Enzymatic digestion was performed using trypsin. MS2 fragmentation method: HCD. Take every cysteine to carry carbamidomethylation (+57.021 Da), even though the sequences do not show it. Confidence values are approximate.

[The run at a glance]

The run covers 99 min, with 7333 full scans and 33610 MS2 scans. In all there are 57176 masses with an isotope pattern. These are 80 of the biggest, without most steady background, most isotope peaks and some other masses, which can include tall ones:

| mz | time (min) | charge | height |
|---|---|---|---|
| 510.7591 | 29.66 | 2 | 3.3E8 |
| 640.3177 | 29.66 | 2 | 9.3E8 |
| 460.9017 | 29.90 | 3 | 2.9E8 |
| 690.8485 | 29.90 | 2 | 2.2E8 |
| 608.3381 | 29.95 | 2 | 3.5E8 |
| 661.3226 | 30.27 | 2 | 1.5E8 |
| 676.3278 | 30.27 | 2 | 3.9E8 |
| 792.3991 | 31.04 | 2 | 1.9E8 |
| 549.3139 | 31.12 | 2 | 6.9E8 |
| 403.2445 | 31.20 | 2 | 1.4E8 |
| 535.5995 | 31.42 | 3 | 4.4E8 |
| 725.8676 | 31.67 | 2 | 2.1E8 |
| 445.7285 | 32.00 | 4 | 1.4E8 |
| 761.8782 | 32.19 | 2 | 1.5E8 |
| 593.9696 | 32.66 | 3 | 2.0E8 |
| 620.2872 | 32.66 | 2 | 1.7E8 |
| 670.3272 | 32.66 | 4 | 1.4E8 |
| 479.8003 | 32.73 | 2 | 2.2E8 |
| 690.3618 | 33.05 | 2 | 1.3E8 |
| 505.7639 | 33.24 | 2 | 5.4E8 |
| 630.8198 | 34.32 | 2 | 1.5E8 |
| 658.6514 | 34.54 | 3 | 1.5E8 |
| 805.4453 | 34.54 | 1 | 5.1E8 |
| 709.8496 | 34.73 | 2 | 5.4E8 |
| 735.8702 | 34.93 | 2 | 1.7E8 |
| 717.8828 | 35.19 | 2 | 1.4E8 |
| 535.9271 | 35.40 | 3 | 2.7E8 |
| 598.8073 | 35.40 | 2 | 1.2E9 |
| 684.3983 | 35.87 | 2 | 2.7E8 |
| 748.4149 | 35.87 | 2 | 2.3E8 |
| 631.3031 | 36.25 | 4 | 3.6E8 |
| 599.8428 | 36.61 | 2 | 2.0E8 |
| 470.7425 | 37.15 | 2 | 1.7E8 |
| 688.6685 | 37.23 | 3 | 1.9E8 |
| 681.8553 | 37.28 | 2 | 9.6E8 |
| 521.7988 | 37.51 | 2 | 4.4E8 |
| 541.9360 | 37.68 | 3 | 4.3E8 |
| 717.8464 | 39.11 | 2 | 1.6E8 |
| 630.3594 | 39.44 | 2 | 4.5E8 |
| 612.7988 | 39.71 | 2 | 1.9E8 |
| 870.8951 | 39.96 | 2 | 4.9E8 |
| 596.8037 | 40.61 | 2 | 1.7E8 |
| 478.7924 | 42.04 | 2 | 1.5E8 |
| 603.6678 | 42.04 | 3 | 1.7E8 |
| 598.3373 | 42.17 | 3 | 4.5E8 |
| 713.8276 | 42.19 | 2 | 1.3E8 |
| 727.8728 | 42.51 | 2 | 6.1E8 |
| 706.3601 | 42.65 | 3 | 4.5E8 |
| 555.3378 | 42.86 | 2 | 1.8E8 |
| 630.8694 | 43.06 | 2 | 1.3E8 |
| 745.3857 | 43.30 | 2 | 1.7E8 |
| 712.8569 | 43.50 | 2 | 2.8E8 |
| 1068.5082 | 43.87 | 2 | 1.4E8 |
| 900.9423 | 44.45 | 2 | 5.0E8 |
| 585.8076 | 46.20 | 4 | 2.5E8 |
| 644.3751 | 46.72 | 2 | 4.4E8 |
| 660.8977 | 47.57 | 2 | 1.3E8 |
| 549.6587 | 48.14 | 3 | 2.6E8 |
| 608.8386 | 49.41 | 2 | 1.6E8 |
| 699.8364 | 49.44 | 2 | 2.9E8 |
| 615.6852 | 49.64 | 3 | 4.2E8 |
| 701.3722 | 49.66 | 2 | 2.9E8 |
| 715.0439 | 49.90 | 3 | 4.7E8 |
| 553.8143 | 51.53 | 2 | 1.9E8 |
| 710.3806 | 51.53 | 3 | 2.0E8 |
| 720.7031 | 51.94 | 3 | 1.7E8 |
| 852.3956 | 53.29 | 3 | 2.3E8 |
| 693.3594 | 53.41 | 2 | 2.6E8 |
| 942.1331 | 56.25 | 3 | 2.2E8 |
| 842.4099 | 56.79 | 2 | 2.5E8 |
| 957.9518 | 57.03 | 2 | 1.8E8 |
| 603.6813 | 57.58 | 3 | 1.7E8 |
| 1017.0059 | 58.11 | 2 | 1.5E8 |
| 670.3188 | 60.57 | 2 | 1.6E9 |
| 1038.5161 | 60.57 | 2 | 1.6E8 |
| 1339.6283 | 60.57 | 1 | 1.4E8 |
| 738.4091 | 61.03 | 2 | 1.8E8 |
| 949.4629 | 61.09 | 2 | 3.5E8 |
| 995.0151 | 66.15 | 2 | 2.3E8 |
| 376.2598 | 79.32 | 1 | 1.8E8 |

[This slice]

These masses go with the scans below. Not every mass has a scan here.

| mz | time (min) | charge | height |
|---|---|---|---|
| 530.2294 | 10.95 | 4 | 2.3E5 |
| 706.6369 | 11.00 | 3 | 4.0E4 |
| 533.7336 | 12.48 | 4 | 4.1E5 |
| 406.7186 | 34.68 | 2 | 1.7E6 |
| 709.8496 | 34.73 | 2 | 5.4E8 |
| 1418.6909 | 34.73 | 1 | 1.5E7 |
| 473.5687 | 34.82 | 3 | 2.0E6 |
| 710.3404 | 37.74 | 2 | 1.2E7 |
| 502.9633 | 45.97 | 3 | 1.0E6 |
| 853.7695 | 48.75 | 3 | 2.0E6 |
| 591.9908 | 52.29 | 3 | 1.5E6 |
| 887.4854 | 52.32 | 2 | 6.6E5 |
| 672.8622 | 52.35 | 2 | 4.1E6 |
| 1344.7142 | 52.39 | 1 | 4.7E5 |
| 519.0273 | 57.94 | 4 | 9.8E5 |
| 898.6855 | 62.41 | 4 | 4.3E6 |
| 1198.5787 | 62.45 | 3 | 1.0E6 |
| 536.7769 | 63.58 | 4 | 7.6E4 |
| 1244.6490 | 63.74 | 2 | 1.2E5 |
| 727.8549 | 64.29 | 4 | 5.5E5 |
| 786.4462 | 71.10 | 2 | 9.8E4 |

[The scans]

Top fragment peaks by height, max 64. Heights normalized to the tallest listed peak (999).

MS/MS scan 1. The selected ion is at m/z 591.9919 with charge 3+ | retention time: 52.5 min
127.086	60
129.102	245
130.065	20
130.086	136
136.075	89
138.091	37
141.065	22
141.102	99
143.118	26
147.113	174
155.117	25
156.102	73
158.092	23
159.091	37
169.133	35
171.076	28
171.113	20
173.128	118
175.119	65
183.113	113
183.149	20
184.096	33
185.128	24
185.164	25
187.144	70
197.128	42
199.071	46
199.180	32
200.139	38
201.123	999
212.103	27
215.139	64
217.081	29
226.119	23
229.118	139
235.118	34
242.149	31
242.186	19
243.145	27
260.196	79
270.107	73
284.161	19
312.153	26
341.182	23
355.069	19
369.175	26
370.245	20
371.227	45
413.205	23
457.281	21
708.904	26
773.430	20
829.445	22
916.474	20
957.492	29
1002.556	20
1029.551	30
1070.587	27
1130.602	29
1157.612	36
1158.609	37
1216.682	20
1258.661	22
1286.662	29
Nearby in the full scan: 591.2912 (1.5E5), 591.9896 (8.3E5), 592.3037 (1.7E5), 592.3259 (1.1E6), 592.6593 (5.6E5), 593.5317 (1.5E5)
Proposed sequence: DLESLTLDRETLQLK
Confidence in the match: 0.90
Explained peaks:
| m/z | ion |
|---|---|
| 201.12 | a2 |
| 129.10 | y1-H2O |
| 147.11 | y1 |
| 229.12 | b2 |
| 130.09 | y1-NH3 |
| 260.20 | y2 |
| 187.14 | int. LT-CO |
| 215.14 | int. LT |
| 199.07 | int. ES-H2O |
| 371.23 | y3-NH3 |
| 197.13 | int. LT-H2O |
| 242.15 | int. LQ |
| 217.08 | int. ES |
| 708.90 | y12++ |
| 370.25 | y3-H2O |
| 1002.56 | y8 |
| 1216.68 | y10 |
| 773.43 | y13++ |
| 242.19 | y2-H2O |

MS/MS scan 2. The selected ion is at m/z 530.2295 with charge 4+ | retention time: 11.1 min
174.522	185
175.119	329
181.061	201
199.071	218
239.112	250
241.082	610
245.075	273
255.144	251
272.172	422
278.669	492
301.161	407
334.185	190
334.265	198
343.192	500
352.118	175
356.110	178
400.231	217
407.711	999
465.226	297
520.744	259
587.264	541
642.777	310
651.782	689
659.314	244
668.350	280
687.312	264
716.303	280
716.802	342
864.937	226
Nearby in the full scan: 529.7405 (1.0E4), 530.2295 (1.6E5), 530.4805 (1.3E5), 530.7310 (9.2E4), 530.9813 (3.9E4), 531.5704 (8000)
Proposed sequence: GSRQEEEEDEDEERQPR
Confidence in the match: 0.99
Explained peaks:
| m/z | ion |
|---|---|
| 407.71 | y6++ |
| 651.78 | y10++ |
| 587.26 | y9++ |
| 343.19 | y5++ |
| 278.67 | y4++ |
| 272.17 | y2 |
| 301.16 | b3 |
| 716.80 | y11++ 13C |
| 175.12 | y1 |
| 642.78 | y10-H2O++ |
| 465.23 | y7++ |
| 668.35 | y5-NH3 |
| 716.30 | y11++ |
| 245.08 | int. ED |
| 687.31 | b6 |
| 520.74 | y8-H2O++ |
| 255.14 | y2-NH3 |
| 659.31 | a6 |
| 400.23 | y3 |
| 334.19 | y5-H2O++ |

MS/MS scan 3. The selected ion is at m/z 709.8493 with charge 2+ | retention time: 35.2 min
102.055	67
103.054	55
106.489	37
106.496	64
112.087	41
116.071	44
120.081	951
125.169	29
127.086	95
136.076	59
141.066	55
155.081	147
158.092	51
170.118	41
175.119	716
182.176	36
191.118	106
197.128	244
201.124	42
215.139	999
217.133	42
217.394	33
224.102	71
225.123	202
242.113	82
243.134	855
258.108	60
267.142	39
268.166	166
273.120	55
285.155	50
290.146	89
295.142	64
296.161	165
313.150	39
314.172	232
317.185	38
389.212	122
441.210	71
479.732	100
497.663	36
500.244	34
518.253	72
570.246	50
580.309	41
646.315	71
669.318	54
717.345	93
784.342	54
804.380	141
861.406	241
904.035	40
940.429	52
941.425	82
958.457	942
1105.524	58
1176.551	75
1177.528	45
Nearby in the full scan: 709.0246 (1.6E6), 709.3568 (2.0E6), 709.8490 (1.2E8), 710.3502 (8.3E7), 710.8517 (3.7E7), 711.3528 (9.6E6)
Proposed sequence: ELAFPGSAQEVDR
Confidence in the match: 0.99
Explained peaks:
| m/z | ion |
|---|---|
| 215.14 | a2 |
| 120.08 | imm. F |
| 958.46 | y9 |
| 243.13 | b2 |
| 175.12 | y1 |
| 861.41 | y8 |
| 314.17 | b3 |
| 225.12 | b2-H2O |
| 296.16 | b3-H2O |
| 155.08 | int. PG |
| 804.38 | y7 |
| 389.21 | y3 |
| 479.73 | y9++ |
| 127.09 | int. PG-CO |
| 717.35 | y6 |
| 290.15 | y2 |
| 941.43 | y9-NH3 |
| 242.11 | int. PGS |
| 1176.55 | y11 |
| 518.25 | y4 |
| 646.32 | y5 |
| 441.21 | int. PGSAQ |
| 224.10 | int. PGS-H2O |
| 102.06 | a1 |
| 258.11 | int. QE |
| 1105.52 | y10 |
| 273.12 | y2-NH3 |
| 158.09 | y1-NH3 |
| 570.25 | int. PGSAQE |
| 112.09 | imm. R-NH3 |
| 313.15 | int. PGSA |
| 500.24 | y4-H2O |

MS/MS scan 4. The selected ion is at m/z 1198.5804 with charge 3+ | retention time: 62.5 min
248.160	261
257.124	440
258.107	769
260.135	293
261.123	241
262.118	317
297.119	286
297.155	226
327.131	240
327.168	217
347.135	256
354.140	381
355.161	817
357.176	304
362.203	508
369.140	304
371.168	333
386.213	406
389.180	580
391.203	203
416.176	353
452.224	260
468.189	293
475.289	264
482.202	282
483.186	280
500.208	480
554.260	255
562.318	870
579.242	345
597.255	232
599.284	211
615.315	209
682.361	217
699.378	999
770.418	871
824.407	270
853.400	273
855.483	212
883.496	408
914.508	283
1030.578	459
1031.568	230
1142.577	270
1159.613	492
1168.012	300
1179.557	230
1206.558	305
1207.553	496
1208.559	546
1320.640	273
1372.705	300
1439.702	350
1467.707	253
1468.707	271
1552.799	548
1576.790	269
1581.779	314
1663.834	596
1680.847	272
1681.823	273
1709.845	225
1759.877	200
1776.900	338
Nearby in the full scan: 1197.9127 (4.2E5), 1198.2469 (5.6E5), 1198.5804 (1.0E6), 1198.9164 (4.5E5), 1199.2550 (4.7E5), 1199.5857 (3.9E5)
Proposed sequence: GGQQEVESEEQKEGNSVLSGFNVEFLAHSLNTK via the M+2 peak
Confidence in the match: 0.95
Explained peaks:
| m/z | ion |
|---|---|
| 699.38 | y6 |
| 770.42 | y7 |
| 562.32 | y5 |
| 258.11 | int. QE |
| 1663.83 | y15 |
| 1208.56 | b23-NH3++ |
| 362.20 | y3 |
| 1159.61 | y10 |
| 500.21 | b5 |
| 1030.58 | y9 |
| 257.12 | int. QQ |
| 883.50 | y8 |
| 354.14 | b4-NH3 |
| 1776.90 | y16 |
| 371.17 | b4 |
| 262.12 | int. FN |
| 357.18 | int. QEV |
| 1372.71 | y12 |
| 482.20 | b5-H2O |
| 483.19 | b5-NH3 |
| 1142.58 | y10-NH3 |
| 1576.79 | y14 |
| 475.29 | y4 |
| 248.16 | y2 |
| 452.22 | int. HSLN |
| 682.36 | y6-NH3 |
| 599.28 | b6 |
| 1759.88 | y16-NH3 |

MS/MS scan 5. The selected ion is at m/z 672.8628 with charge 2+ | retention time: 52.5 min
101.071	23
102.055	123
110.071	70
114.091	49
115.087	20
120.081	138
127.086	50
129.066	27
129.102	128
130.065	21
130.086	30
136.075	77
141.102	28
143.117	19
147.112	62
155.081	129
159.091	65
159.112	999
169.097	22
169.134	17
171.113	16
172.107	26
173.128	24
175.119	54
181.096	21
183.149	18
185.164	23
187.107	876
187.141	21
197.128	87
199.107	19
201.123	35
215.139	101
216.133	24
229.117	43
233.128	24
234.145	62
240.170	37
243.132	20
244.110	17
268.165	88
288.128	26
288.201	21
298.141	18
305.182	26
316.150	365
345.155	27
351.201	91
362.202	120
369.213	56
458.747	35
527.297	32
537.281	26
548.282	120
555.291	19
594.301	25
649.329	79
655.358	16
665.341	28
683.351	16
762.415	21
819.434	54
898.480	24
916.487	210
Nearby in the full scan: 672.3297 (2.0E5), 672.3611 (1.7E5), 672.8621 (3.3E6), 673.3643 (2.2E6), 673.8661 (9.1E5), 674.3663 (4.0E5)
Proposed sequence: SVEIPGLTWGASK
Confidence in the match: 0.99
Explained peaks:
| m/z | ion |
|---|---|
| 159.11 | a2 |
| 187.11 | b2 |
| 316.15 | b3 |
| 916.49 | y9 |
| 155.08 | int. PG |
| 129.10 | y1-H2O |
| 102.06 | imm. E |
| 362.20 | y4 |
| 548.28 | y5 |
| 215.14 | int. LT |
| 268.17 | int. IPG |
| 197.13 | int. LT-H2O |
| 649.33 | y6 |
| 159.09 | imm. W |
| 234.15 | y2 |
| 147.11 | y1 |
| 369.21 | int. PGLT |
| 819.43 | y8 |
| 127.09 | int. PG-CO |
| 229.12 | int. VE |
| 458.75 | y9++ |
| 201.12 | int. VE-CO |
| 130.09 | y1-NH3 |
| 129.07 | int. GA |
| 345.16 | int. TWG |
| 305.18 | y3 |
| 898.48 | y9-H2O |
| 216.13 | y2-H2O |
| 101.07 | int. GA-CO |
| 169.10 | b2-H2O |
| 762.42 | y7 |
| 243.13 | int. EI |
| 555.29 | int. PGLTW |
| 143.12 | int. GL-CO |
| 298.14 | b3-H2O |
| 244.11 | int. WG |
| 171.11 | int. GL |

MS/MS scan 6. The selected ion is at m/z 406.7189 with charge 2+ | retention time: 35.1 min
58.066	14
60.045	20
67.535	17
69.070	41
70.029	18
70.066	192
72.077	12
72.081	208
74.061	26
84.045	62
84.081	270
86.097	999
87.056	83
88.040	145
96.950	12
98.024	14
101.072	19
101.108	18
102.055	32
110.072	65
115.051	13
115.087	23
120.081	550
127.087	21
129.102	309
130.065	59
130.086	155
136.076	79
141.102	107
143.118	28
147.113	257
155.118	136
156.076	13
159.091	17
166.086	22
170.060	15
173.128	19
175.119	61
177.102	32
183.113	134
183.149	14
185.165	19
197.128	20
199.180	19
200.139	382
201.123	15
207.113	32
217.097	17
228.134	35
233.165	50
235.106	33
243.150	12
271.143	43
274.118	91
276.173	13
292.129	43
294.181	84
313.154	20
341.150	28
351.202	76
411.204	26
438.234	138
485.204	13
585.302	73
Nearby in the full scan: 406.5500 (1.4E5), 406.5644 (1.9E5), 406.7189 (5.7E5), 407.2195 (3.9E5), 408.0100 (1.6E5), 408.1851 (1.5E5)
Proposed sequence: NIFSGFK
Confidence in the match: 0.98
Explained peaks:
| m/z | ion |
|---|---|
| 86.10 | imm. L/I |
| 120.08 | imm. F |
| 200.14 | a2 |
| 129.10 | y1-H2O |
| 84.08 | imm. K-NH3 |
| 147.11 | y1 |
| 130.09 | y1-NH3 |
| 438.23 | y4 |
| 274.12 | int. FSG-H2O |
| 294.18 | y2 |
| 87.06 | a1 |
| 351.20 | y3 |
| 585.30 | y5 |
| 292.13 | int. FSG |
| 228.13 | b2 |
| 235.11 | int. FS |
| 207.11 | int. FS-CO |
| 60.05 | imm. S |
| 101.11 | imm. K |
| 217.10 | int. FS-H2O |
| 276.17 | y2-H2O |

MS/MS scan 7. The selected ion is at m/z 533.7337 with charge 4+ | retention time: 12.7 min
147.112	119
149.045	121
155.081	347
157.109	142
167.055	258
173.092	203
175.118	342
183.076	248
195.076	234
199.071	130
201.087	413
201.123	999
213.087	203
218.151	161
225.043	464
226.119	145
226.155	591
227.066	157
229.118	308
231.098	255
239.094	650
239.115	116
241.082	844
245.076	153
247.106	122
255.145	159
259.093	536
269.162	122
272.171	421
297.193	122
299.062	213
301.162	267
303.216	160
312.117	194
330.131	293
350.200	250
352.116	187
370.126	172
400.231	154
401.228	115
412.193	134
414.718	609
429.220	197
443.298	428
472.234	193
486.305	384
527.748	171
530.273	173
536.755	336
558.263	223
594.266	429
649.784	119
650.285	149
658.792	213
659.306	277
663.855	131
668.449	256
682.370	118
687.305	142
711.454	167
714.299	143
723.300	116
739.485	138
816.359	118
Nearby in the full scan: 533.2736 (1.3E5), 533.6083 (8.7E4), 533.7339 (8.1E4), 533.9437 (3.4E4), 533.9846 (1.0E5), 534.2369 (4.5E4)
Relative to scan 2, the neutral mass is about 14.02 Da heavier. The peaks in common include scan 2's b3, b6, y1, y2 and y3. Shifted by that mass, divided by the ion's charge: scan 2's y5++ to 350.20, y6++ to 414.72, y7++ to 472.23, y9++ to 594.27, y10++ to 658.79.
Proposed sequence: GSRQEEEEDEDEE[Methyl]RQPR
Confidence in the match: 0.70
Other contenders: GSRQEEEEDEDE[Methyl]ERQPR [0.10]; GSRQEEEEDEDEER[Methyl]QPR [0.10]
Explained peaks (best match):
| m/z | ion |
|---|---|
| 414.72 | y6++ |
| 594.27 | y9++ |
| 272.17 | y2 |
| 175.12 | y1 |
| 536.76 | y8++ |
| 659.31 | a6 |
| 301.16 | b3 |
| 350.20 | y5++ |
| 558.26 | b5 |
| 658.79 | y10++ |
| 429.22 | b4 |
| 472.23 | y7++ |
| 527.75 | y8-H2O++ |
| 255.15 | y2-NH3 |
| 400.23 | y3 |
| 650.29 | y10-NH3++ |
| 714.30 | y11-H2O++ |
| 687.31 | b6 |
| 157.11 | y1-H2O |
| 412.19 | b4-NH3 |
| 649.78 | y10-H2O++ |
| 816.36 | b7 |
| 682.37 | y5-NH3 |
| 723.30 | y11++ |
| 401.23 | a4 |

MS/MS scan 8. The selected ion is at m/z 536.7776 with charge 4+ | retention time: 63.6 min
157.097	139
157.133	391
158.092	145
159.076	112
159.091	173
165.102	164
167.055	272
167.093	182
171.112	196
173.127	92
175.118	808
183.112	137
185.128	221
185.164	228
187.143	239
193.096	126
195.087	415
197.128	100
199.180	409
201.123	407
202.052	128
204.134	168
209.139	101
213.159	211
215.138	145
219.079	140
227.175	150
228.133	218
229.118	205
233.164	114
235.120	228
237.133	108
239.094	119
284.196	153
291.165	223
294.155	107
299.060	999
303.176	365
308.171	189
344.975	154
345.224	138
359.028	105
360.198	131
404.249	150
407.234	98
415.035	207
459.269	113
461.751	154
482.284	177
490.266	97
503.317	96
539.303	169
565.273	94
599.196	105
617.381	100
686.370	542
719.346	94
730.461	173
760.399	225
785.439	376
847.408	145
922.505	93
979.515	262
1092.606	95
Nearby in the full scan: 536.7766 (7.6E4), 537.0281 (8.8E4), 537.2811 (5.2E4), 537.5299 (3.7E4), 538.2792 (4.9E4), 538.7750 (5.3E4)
Proposed sequence: AM[Oxidation]GYCLGVALLGHVFGHGIR
Confidence in the match: 0.99
Explained peaks:
| m/z | ion |
|---|---|
| 175.12 | y1 |
| 686.37 | y6 |
| 785.44 | y7 |
| 979.52 | y9 |
| 228.13 | int. GVA |
| 308.17 | y8+++ |
| 482.28 | y4 |
| 539.30 | y5 |
| 461.75 | y8++ |
| 284.20 | int. VAL |
| 158.09 | y1-NH3 |
| 219.08 | b2 |
| 345.22 | y3 |
| 459.27 | y13+++ |
| 294.16 | int. GHV |
| 599.20 | b5 |
| 490.27 | y9++ |
| 1092.61 | y10 |
| 922.51 | y8 |

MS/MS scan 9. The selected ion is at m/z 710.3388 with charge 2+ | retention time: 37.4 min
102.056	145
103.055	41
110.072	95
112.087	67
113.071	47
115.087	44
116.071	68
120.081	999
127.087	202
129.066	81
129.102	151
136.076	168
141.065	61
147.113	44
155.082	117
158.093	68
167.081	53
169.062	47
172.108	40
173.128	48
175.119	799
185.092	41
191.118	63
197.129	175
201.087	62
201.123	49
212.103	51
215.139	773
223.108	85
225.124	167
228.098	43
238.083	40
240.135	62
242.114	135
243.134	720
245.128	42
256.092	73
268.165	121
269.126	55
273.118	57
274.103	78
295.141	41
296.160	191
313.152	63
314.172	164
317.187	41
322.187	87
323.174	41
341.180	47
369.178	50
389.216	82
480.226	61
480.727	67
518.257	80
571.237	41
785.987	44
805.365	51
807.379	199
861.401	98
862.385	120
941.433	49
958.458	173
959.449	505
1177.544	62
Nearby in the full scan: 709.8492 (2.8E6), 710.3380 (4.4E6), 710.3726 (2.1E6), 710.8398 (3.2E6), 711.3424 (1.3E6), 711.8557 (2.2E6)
Against scan 3, the neutral mass is about 0.98 Da heavier. Recurring here: that scan's b2, b3, y1, y3 and y4. Moved by the same mass, divided by the ion's charge: that scan's y7 to 805.37, y8 to 862.39, y9 to 959.45, y9++ to 480.23, y11 to 1177.54.
Proposed sequence: ELAFPGSAQ[Deamidated]EVDR
Confidence in the match: 0.95
Explained peaks:
| m/z | ion |
|---|---|
| 120.08 | imm. F |
| 175.12 | y1 |
| 215.14 | a2 |
| 243.13 | b2 |
| 959.45 | y9 |
| 127.09 | int. PG-CO |
| 296.16 | b3-H2O |
| 225.12 | b2-H2O |
| 314.17 | b3 |
| 102.06 | a1 |
| 242.11 | int. PGS |
| 862.39 | y8 |
| 155.08 | int. PG |
| 389.22 | y3 |
| 518.26 | y4 |
| 158.09 | y1-NH3 |
| 480.73 | y9++ 13C |
| 112.09 | imm. R-NH3 |
| 313.15 | int. PGSA |
| 1177.54 | y11 |
| 201.09 | int. AQ[Deamidated] |
| 480.23 | y9++ |
| 273.12 | y2-NH3 |
| 805.37 | y7 |
| 941.43 | y9-H2O |
| 245.13 | int. FP |
| 571.24 | int. PGSAQ[Deamidated]E |

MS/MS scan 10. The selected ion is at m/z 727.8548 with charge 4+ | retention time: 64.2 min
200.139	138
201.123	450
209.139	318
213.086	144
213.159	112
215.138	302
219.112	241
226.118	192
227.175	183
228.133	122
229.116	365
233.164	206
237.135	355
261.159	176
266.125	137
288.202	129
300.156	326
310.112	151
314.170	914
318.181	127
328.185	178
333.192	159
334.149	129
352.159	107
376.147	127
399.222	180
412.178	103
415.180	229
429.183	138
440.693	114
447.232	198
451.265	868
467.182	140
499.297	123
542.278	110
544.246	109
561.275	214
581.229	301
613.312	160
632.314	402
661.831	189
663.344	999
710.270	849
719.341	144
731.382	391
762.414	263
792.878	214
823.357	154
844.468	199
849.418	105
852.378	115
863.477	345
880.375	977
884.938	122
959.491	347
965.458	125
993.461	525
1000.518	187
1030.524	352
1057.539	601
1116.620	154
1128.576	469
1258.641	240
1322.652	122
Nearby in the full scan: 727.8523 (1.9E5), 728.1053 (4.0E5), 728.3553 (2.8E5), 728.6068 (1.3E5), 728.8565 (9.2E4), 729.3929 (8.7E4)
Proposed sequence: HVDDNELGLFAIFDGHAGHTVPDYLR
Confidence in the match: 0.99
Explained peaks:
| m/z | ion |
|---|---|
| 663.34 | y5 |
| 880.38 | b8 |
| 451.27 | y3 |
| 710.27 | b6 |
| 1057.54 | y9 |
| 993.46 | b9 |
| 1128.58 | y10 |
| 201.12 | int. TV |
| 237.14 | b2 |
| 300.16 | int. ELG |
| 209.14 | a2 |
| 581.23 | b5 |
| 762.41 | y6 |
| 219.11 | int. FA |
| 792.88 | y14++ |
| 233.16 | int. LF-CO |
| 661.83 | y12++ |
| 1000.52 | y8 |
| 261.16 | int. LF |
| 823.36 | b7 |
| 310.11 | int. DGH |
| 213.09 | int. PD |
| 719.34 | y13++ |
| 467.18 | b4 |
| 266.13 | int. GHA |
| 288.20 | y2 |
| 334.15 | b3-H2O |
| 376.15 | int. PDY |
| 318.18 | int. GLF |
| 1322.65 | y12 |
| 884.94 | y16++ |
| 852.38 | a8 |
| 440.69 | b8++ |
| 352.16 | b3 |
| 849.42 | y15++ |
| 412.18 | b7++ |

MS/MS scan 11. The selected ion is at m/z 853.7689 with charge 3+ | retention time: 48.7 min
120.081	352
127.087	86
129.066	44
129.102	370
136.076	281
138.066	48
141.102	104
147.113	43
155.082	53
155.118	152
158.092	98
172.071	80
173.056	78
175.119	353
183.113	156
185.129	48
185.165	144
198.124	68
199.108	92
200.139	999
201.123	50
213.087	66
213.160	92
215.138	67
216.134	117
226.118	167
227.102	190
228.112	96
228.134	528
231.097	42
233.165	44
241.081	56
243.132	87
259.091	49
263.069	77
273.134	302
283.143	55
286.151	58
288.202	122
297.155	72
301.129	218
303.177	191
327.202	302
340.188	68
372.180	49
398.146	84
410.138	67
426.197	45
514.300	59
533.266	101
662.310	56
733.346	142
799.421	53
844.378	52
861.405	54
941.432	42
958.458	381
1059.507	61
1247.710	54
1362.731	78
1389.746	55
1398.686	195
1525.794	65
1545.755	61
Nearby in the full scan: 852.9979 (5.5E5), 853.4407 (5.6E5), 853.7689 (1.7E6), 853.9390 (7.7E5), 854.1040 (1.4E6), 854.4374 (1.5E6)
Proposed sequence: NIVIEETSKFPELTPQAETEQR
Confidence in the match: 0.99
Explained peaks:
| m/z | ion |
|---|---|
| 200.14 | a2 |
| 228.13 | b2 |
| 958.46 | y8 |
| 175.12 | y1 |
| 120.08 | imm. F |
| 327.20 | b3 |
| 1398.69 | y12 |
| 303.18 | y2 |
| 227.10 | int. PE |
| 226.12 | int. PQ |
| 185.17 | int. IV-CO |
| 733.35 | y6 |
| 216.13 | int. SK |
| 533.27 | y4 |
| 158.09 | y1-NH3 |
| 213.16 | int. IV |
| 199.11 | int. TP |
| 243.13 | int. IE |
| 297.16 | int. PQA |
| 340.19 | int. PEL |
| 198.12 | int. PQ-CO |
| 215.14 | int. LT |
| 213.09 | int. ET-H2O |
| 1059.51 | y9 |
| 1545.76 | y13 |
| 286.15 | y2-NH3 |
| 662.31 | y5 |
| 241.08 | int. EE-H2O |
| 861.41 | y7 |
| 799.42 | b7 |
| 844.38 | y7-NH3 |
| 259.09 | int. EE |
| 426.20 | int. PQAE |
| 231.10 | int. ET |
| 941.43 | y8-NH3 |

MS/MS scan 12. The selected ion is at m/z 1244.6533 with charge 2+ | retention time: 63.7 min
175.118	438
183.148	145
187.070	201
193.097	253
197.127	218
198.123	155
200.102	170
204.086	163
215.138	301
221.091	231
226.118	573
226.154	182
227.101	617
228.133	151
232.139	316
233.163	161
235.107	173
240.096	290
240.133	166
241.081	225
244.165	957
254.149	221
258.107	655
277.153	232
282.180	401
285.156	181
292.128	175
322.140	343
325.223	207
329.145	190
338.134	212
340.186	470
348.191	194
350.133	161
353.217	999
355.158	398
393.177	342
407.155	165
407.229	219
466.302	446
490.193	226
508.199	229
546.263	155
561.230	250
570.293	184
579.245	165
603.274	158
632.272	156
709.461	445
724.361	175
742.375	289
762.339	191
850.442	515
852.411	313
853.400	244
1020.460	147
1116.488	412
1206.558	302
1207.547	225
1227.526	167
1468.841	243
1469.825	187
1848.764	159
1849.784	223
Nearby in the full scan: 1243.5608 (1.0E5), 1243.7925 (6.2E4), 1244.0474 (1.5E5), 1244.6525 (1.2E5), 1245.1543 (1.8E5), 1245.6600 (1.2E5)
Proposed sequence: ITGYADAAQEPELFTTAPAIAIPK
Confidence in the match: 0.60
Other contenders: something unlisted [0.40]
Explained peaks:
| m/z | ion |
|---|---|
| 244.17 | y2 |
| 709.46 | y7 |
| 215.14 | b2 |
| 1468.84 | y14 |
| 254.15 | b3-H2O |
| 197.13 | b2-H2O |
| 226.15 | y2-H2O |
| 603.27 | b6-H2O |
| 1020.46 | b10 |

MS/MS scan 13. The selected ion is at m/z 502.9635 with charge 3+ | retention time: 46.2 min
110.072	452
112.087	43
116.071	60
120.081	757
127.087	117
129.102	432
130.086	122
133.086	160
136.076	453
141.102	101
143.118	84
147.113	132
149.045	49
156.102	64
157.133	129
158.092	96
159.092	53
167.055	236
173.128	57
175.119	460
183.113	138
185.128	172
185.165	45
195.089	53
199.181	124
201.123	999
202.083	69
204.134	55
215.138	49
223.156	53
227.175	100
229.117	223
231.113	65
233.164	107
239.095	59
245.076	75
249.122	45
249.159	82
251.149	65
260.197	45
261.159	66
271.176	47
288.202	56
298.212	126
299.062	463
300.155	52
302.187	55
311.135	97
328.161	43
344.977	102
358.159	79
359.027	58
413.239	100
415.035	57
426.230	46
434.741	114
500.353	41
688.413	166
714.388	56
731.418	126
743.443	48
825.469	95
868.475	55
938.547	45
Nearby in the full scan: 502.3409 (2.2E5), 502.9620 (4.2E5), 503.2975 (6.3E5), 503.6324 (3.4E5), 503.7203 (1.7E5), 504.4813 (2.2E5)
Proposed sequence: DLALILHGSQLK[Carbamyl]R
Confidence in the match: 0.85
Other contenders: something unlisted [0.15]
Explained peaks:
| m/z | ion |
|---|---|
| 201.12 | a2 |
| 175.12 | y1 |
| 110.07 | imm. H |
| 229.12 | b2 |
| 298.21 | int. LAL |
| 731.42 | y6 |
| 434.74 | y7++ |
| 413.24 | b4 |
| 158.09 | y1-NH3 |
| 714.39 | y6-NH3 |
| 868.48 | y7 |
| 300.16 | b3 |
| 426.23 | y7-NH3++ |
| 112.09 | imm. R-NH3 |

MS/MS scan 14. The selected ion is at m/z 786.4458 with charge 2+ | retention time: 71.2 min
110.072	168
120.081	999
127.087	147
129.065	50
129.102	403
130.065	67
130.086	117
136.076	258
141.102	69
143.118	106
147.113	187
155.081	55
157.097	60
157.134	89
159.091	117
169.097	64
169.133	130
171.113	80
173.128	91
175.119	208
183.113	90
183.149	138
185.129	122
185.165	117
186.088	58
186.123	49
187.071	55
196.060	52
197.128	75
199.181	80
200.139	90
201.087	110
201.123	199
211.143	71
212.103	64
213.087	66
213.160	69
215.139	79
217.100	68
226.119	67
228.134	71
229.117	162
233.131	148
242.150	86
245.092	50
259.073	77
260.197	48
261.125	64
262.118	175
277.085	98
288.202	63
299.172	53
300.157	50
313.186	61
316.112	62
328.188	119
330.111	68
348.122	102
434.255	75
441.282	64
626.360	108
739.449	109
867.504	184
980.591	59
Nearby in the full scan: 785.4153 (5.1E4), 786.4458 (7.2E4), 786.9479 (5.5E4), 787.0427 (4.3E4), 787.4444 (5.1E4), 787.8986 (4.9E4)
Proposed sequence: KGAALNAIQIAEM[Oxidation]LL
Confidence in the match: 0.90
Explained peaks:
| m/z | ion |
|---|---|
| 867.50 | b9 |
| 739.45 | b8 |
| 626.36 | b7 |
| 434.26 | b9++ |
| 441.28 | b5 |
| 169.10 | b2-NH3 |
| 980.59 | b10 |
| 186.12 | b2 |

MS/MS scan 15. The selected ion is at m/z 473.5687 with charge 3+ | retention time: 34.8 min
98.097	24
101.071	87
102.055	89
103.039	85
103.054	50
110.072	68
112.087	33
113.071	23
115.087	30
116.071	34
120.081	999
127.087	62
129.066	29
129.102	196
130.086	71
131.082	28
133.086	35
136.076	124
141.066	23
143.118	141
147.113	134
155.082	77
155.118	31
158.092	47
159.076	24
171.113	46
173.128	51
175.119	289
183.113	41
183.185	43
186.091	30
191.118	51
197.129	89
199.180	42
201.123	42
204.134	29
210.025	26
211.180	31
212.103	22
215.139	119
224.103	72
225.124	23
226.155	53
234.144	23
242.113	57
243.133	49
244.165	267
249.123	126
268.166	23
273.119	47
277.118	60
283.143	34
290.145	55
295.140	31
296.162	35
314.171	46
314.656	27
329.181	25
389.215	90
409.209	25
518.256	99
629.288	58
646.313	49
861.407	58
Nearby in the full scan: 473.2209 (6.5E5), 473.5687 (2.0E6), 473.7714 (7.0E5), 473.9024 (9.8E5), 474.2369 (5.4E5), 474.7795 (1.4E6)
The same neutral mass as scan 3, in a different charge state and at about the same time. The peaks in common include scan 3's b2, b3, y1, y2, y3, y4, y5 and y8.
Proposed sequence: ELAFPGSAQEVDR
Confidence in the match: 0.99
Explained peaks:
| m/z | ion |
|---|---|
| 120.08 | imm. F |
| 175.12 | y1 |
| 215.14 | a2 |
| 518.26 | y4 |
| 389.22 | y3 |
| 102.06 | a1 |
| 101.07 | imm. Q |
| 155.08 | int. PG |
| 224.10 | int. PGS-H2O |
| 127.09 | int. PG-CO |
| 629.29 | y5-NH3 |
| 861.41 | y8 |
| 242.11 | int. PGS |
| 290.15 | y2 |
| 646.31 | y5 |
| 243.13 | b2 |
| 273.12 | y2-NH3 |
| 158.09 | y1-NH3 |
| 314.17 | b3 |
| 296.16 | b3-H2O |
| 112.09 | imm. R-NH3 |
| 131.08 | int. SA-CO |
| 314.66 | y5-H2O++ |
| 159.08 | int. SA |
| 225.12 | b2-H2O |
| 141.07 | int. SA-H2O |

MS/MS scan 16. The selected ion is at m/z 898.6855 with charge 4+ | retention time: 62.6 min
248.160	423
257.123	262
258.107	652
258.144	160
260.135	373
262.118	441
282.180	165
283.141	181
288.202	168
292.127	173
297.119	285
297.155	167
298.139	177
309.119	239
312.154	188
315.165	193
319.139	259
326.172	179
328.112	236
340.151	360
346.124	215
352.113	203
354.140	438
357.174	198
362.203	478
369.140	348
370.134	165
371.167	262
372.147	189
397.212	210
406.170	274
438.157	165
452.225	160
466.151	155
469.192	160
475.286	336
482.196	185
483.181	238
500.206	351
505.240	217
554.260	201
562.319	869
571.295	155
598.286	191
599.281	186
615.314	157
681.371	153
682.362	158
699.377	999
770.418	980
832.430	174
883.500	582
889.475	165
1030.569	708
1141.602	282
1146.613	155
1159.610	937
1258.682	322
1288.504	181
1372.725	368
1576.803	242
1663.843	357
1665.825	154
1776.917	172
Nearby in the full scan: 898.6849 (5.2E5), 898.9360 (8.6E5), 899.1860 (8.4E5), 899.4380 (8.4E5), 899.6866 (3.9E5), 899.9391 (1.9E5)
Proposed sequence: GGQQEVESEEQKEGNSVLSGFNVEFLAHSLNTK
Confidence in the match: 0.99
Explained peaks:
| m/z | ion |
|---|---|
| 699.38 | y6 |
| 770.42 | y7 |
| 1159.61 | y10 |
| 562.32 | y5 |
| 1030.57 | y9 |
| 258.11 | int. QE |
| 883.50 | y8 |
| 362.20 | y3 |
| 262.12 | int. FN |
| 354.14 | b4-NH3 |
| 248.16 | y2 |
| 1372.73 | y12 |
| 1663.84 | y15 |
| 500.21 | b5 |
| 475.29 | y4 |
| 1258.68 | y11 |
| 1141.60 | y10-H2O |
| 406.17 | int. SGFN |
| 257.12 | int. QQ |
| 371.17 | b4 |
| 319.14 | int. GFN |
| 1576.80 | y14 |
| 483.18 | b5-NH3 |
| 328.11 | int. ESE-H2O |
| 346.12 | int. ESE |
| 357.17 | int. QEV |
| 315.17 | int. KEG |
| 599.28 | b6 |
| 482.20 | b5-H2O |
| 832.43 | y15++ |
| 292.13 | int. SGF |
| 1776.92 | y16 |
| 297.16 | int. KEG-H2O |
| 258.14 | int. KE |
| 452.23 | int. HSLN |
| 681.37 | y6-H2O |

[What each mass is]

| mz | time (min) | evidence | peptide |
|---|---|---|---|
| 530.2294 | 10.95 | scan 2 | GSRQEEEEDEDEERQPR |
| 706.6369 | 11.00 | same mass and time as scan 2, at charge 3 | GSRQEEEEDEDEERQPR |
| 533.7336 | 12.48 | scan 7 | GSRQEEEEDEDEE[Methyl]RQPR (site uncertain) |
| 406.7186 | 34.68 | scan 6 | NIFSGFK |
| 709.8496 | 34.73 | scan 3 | ELAFPGSAQEVDR |
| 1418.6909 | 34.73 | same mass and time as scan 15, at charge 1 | ELAFPGSAQEVDR |
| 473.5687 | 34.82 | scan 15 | ELAFPGSAQEVDR |
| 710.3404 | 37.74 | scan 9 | ELAFPGSAQ[Deamidated]EVDR |
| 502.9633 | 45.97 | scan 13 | DLALILHGSQLK[Carbamyl]R |
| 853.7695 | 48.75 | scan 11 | NIVIEETSKFPELTPQAETEQR |
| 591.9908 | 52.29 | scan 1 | DLESLTLDRETLQLK |
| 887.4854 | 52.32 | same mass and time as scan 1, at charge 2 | DLESLTLDRETLQLK |
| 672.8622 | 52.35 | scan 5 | SVEIPGLTWGASK |
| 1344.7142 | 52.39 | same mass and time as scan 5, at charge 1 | SVEIPGLTWGASK |
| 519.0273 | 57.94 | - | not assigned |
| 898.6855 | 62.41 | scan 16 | GGQQEVESEEQKEGNSVLSGFNVEFLAHSLNTK |
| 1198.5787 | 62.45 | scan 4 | GGQQEVESEEQKEGNSVLSGFNVEFLAHSLNTK via the M+2 peak |
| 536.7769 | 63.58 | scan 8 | AM[Oxidation]GYCLGVALLGHVFGHGIR |
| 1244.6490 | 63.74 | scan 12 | ITGYADAAQEPELFTTAPAIAIPK (uncertain) |
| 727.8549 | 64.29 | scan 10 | HVDDNELGLFAIFDGHAGHTVPDYLR |
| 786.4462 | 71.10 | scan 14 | KGAALNAIQIAEM[Oxidation]LL |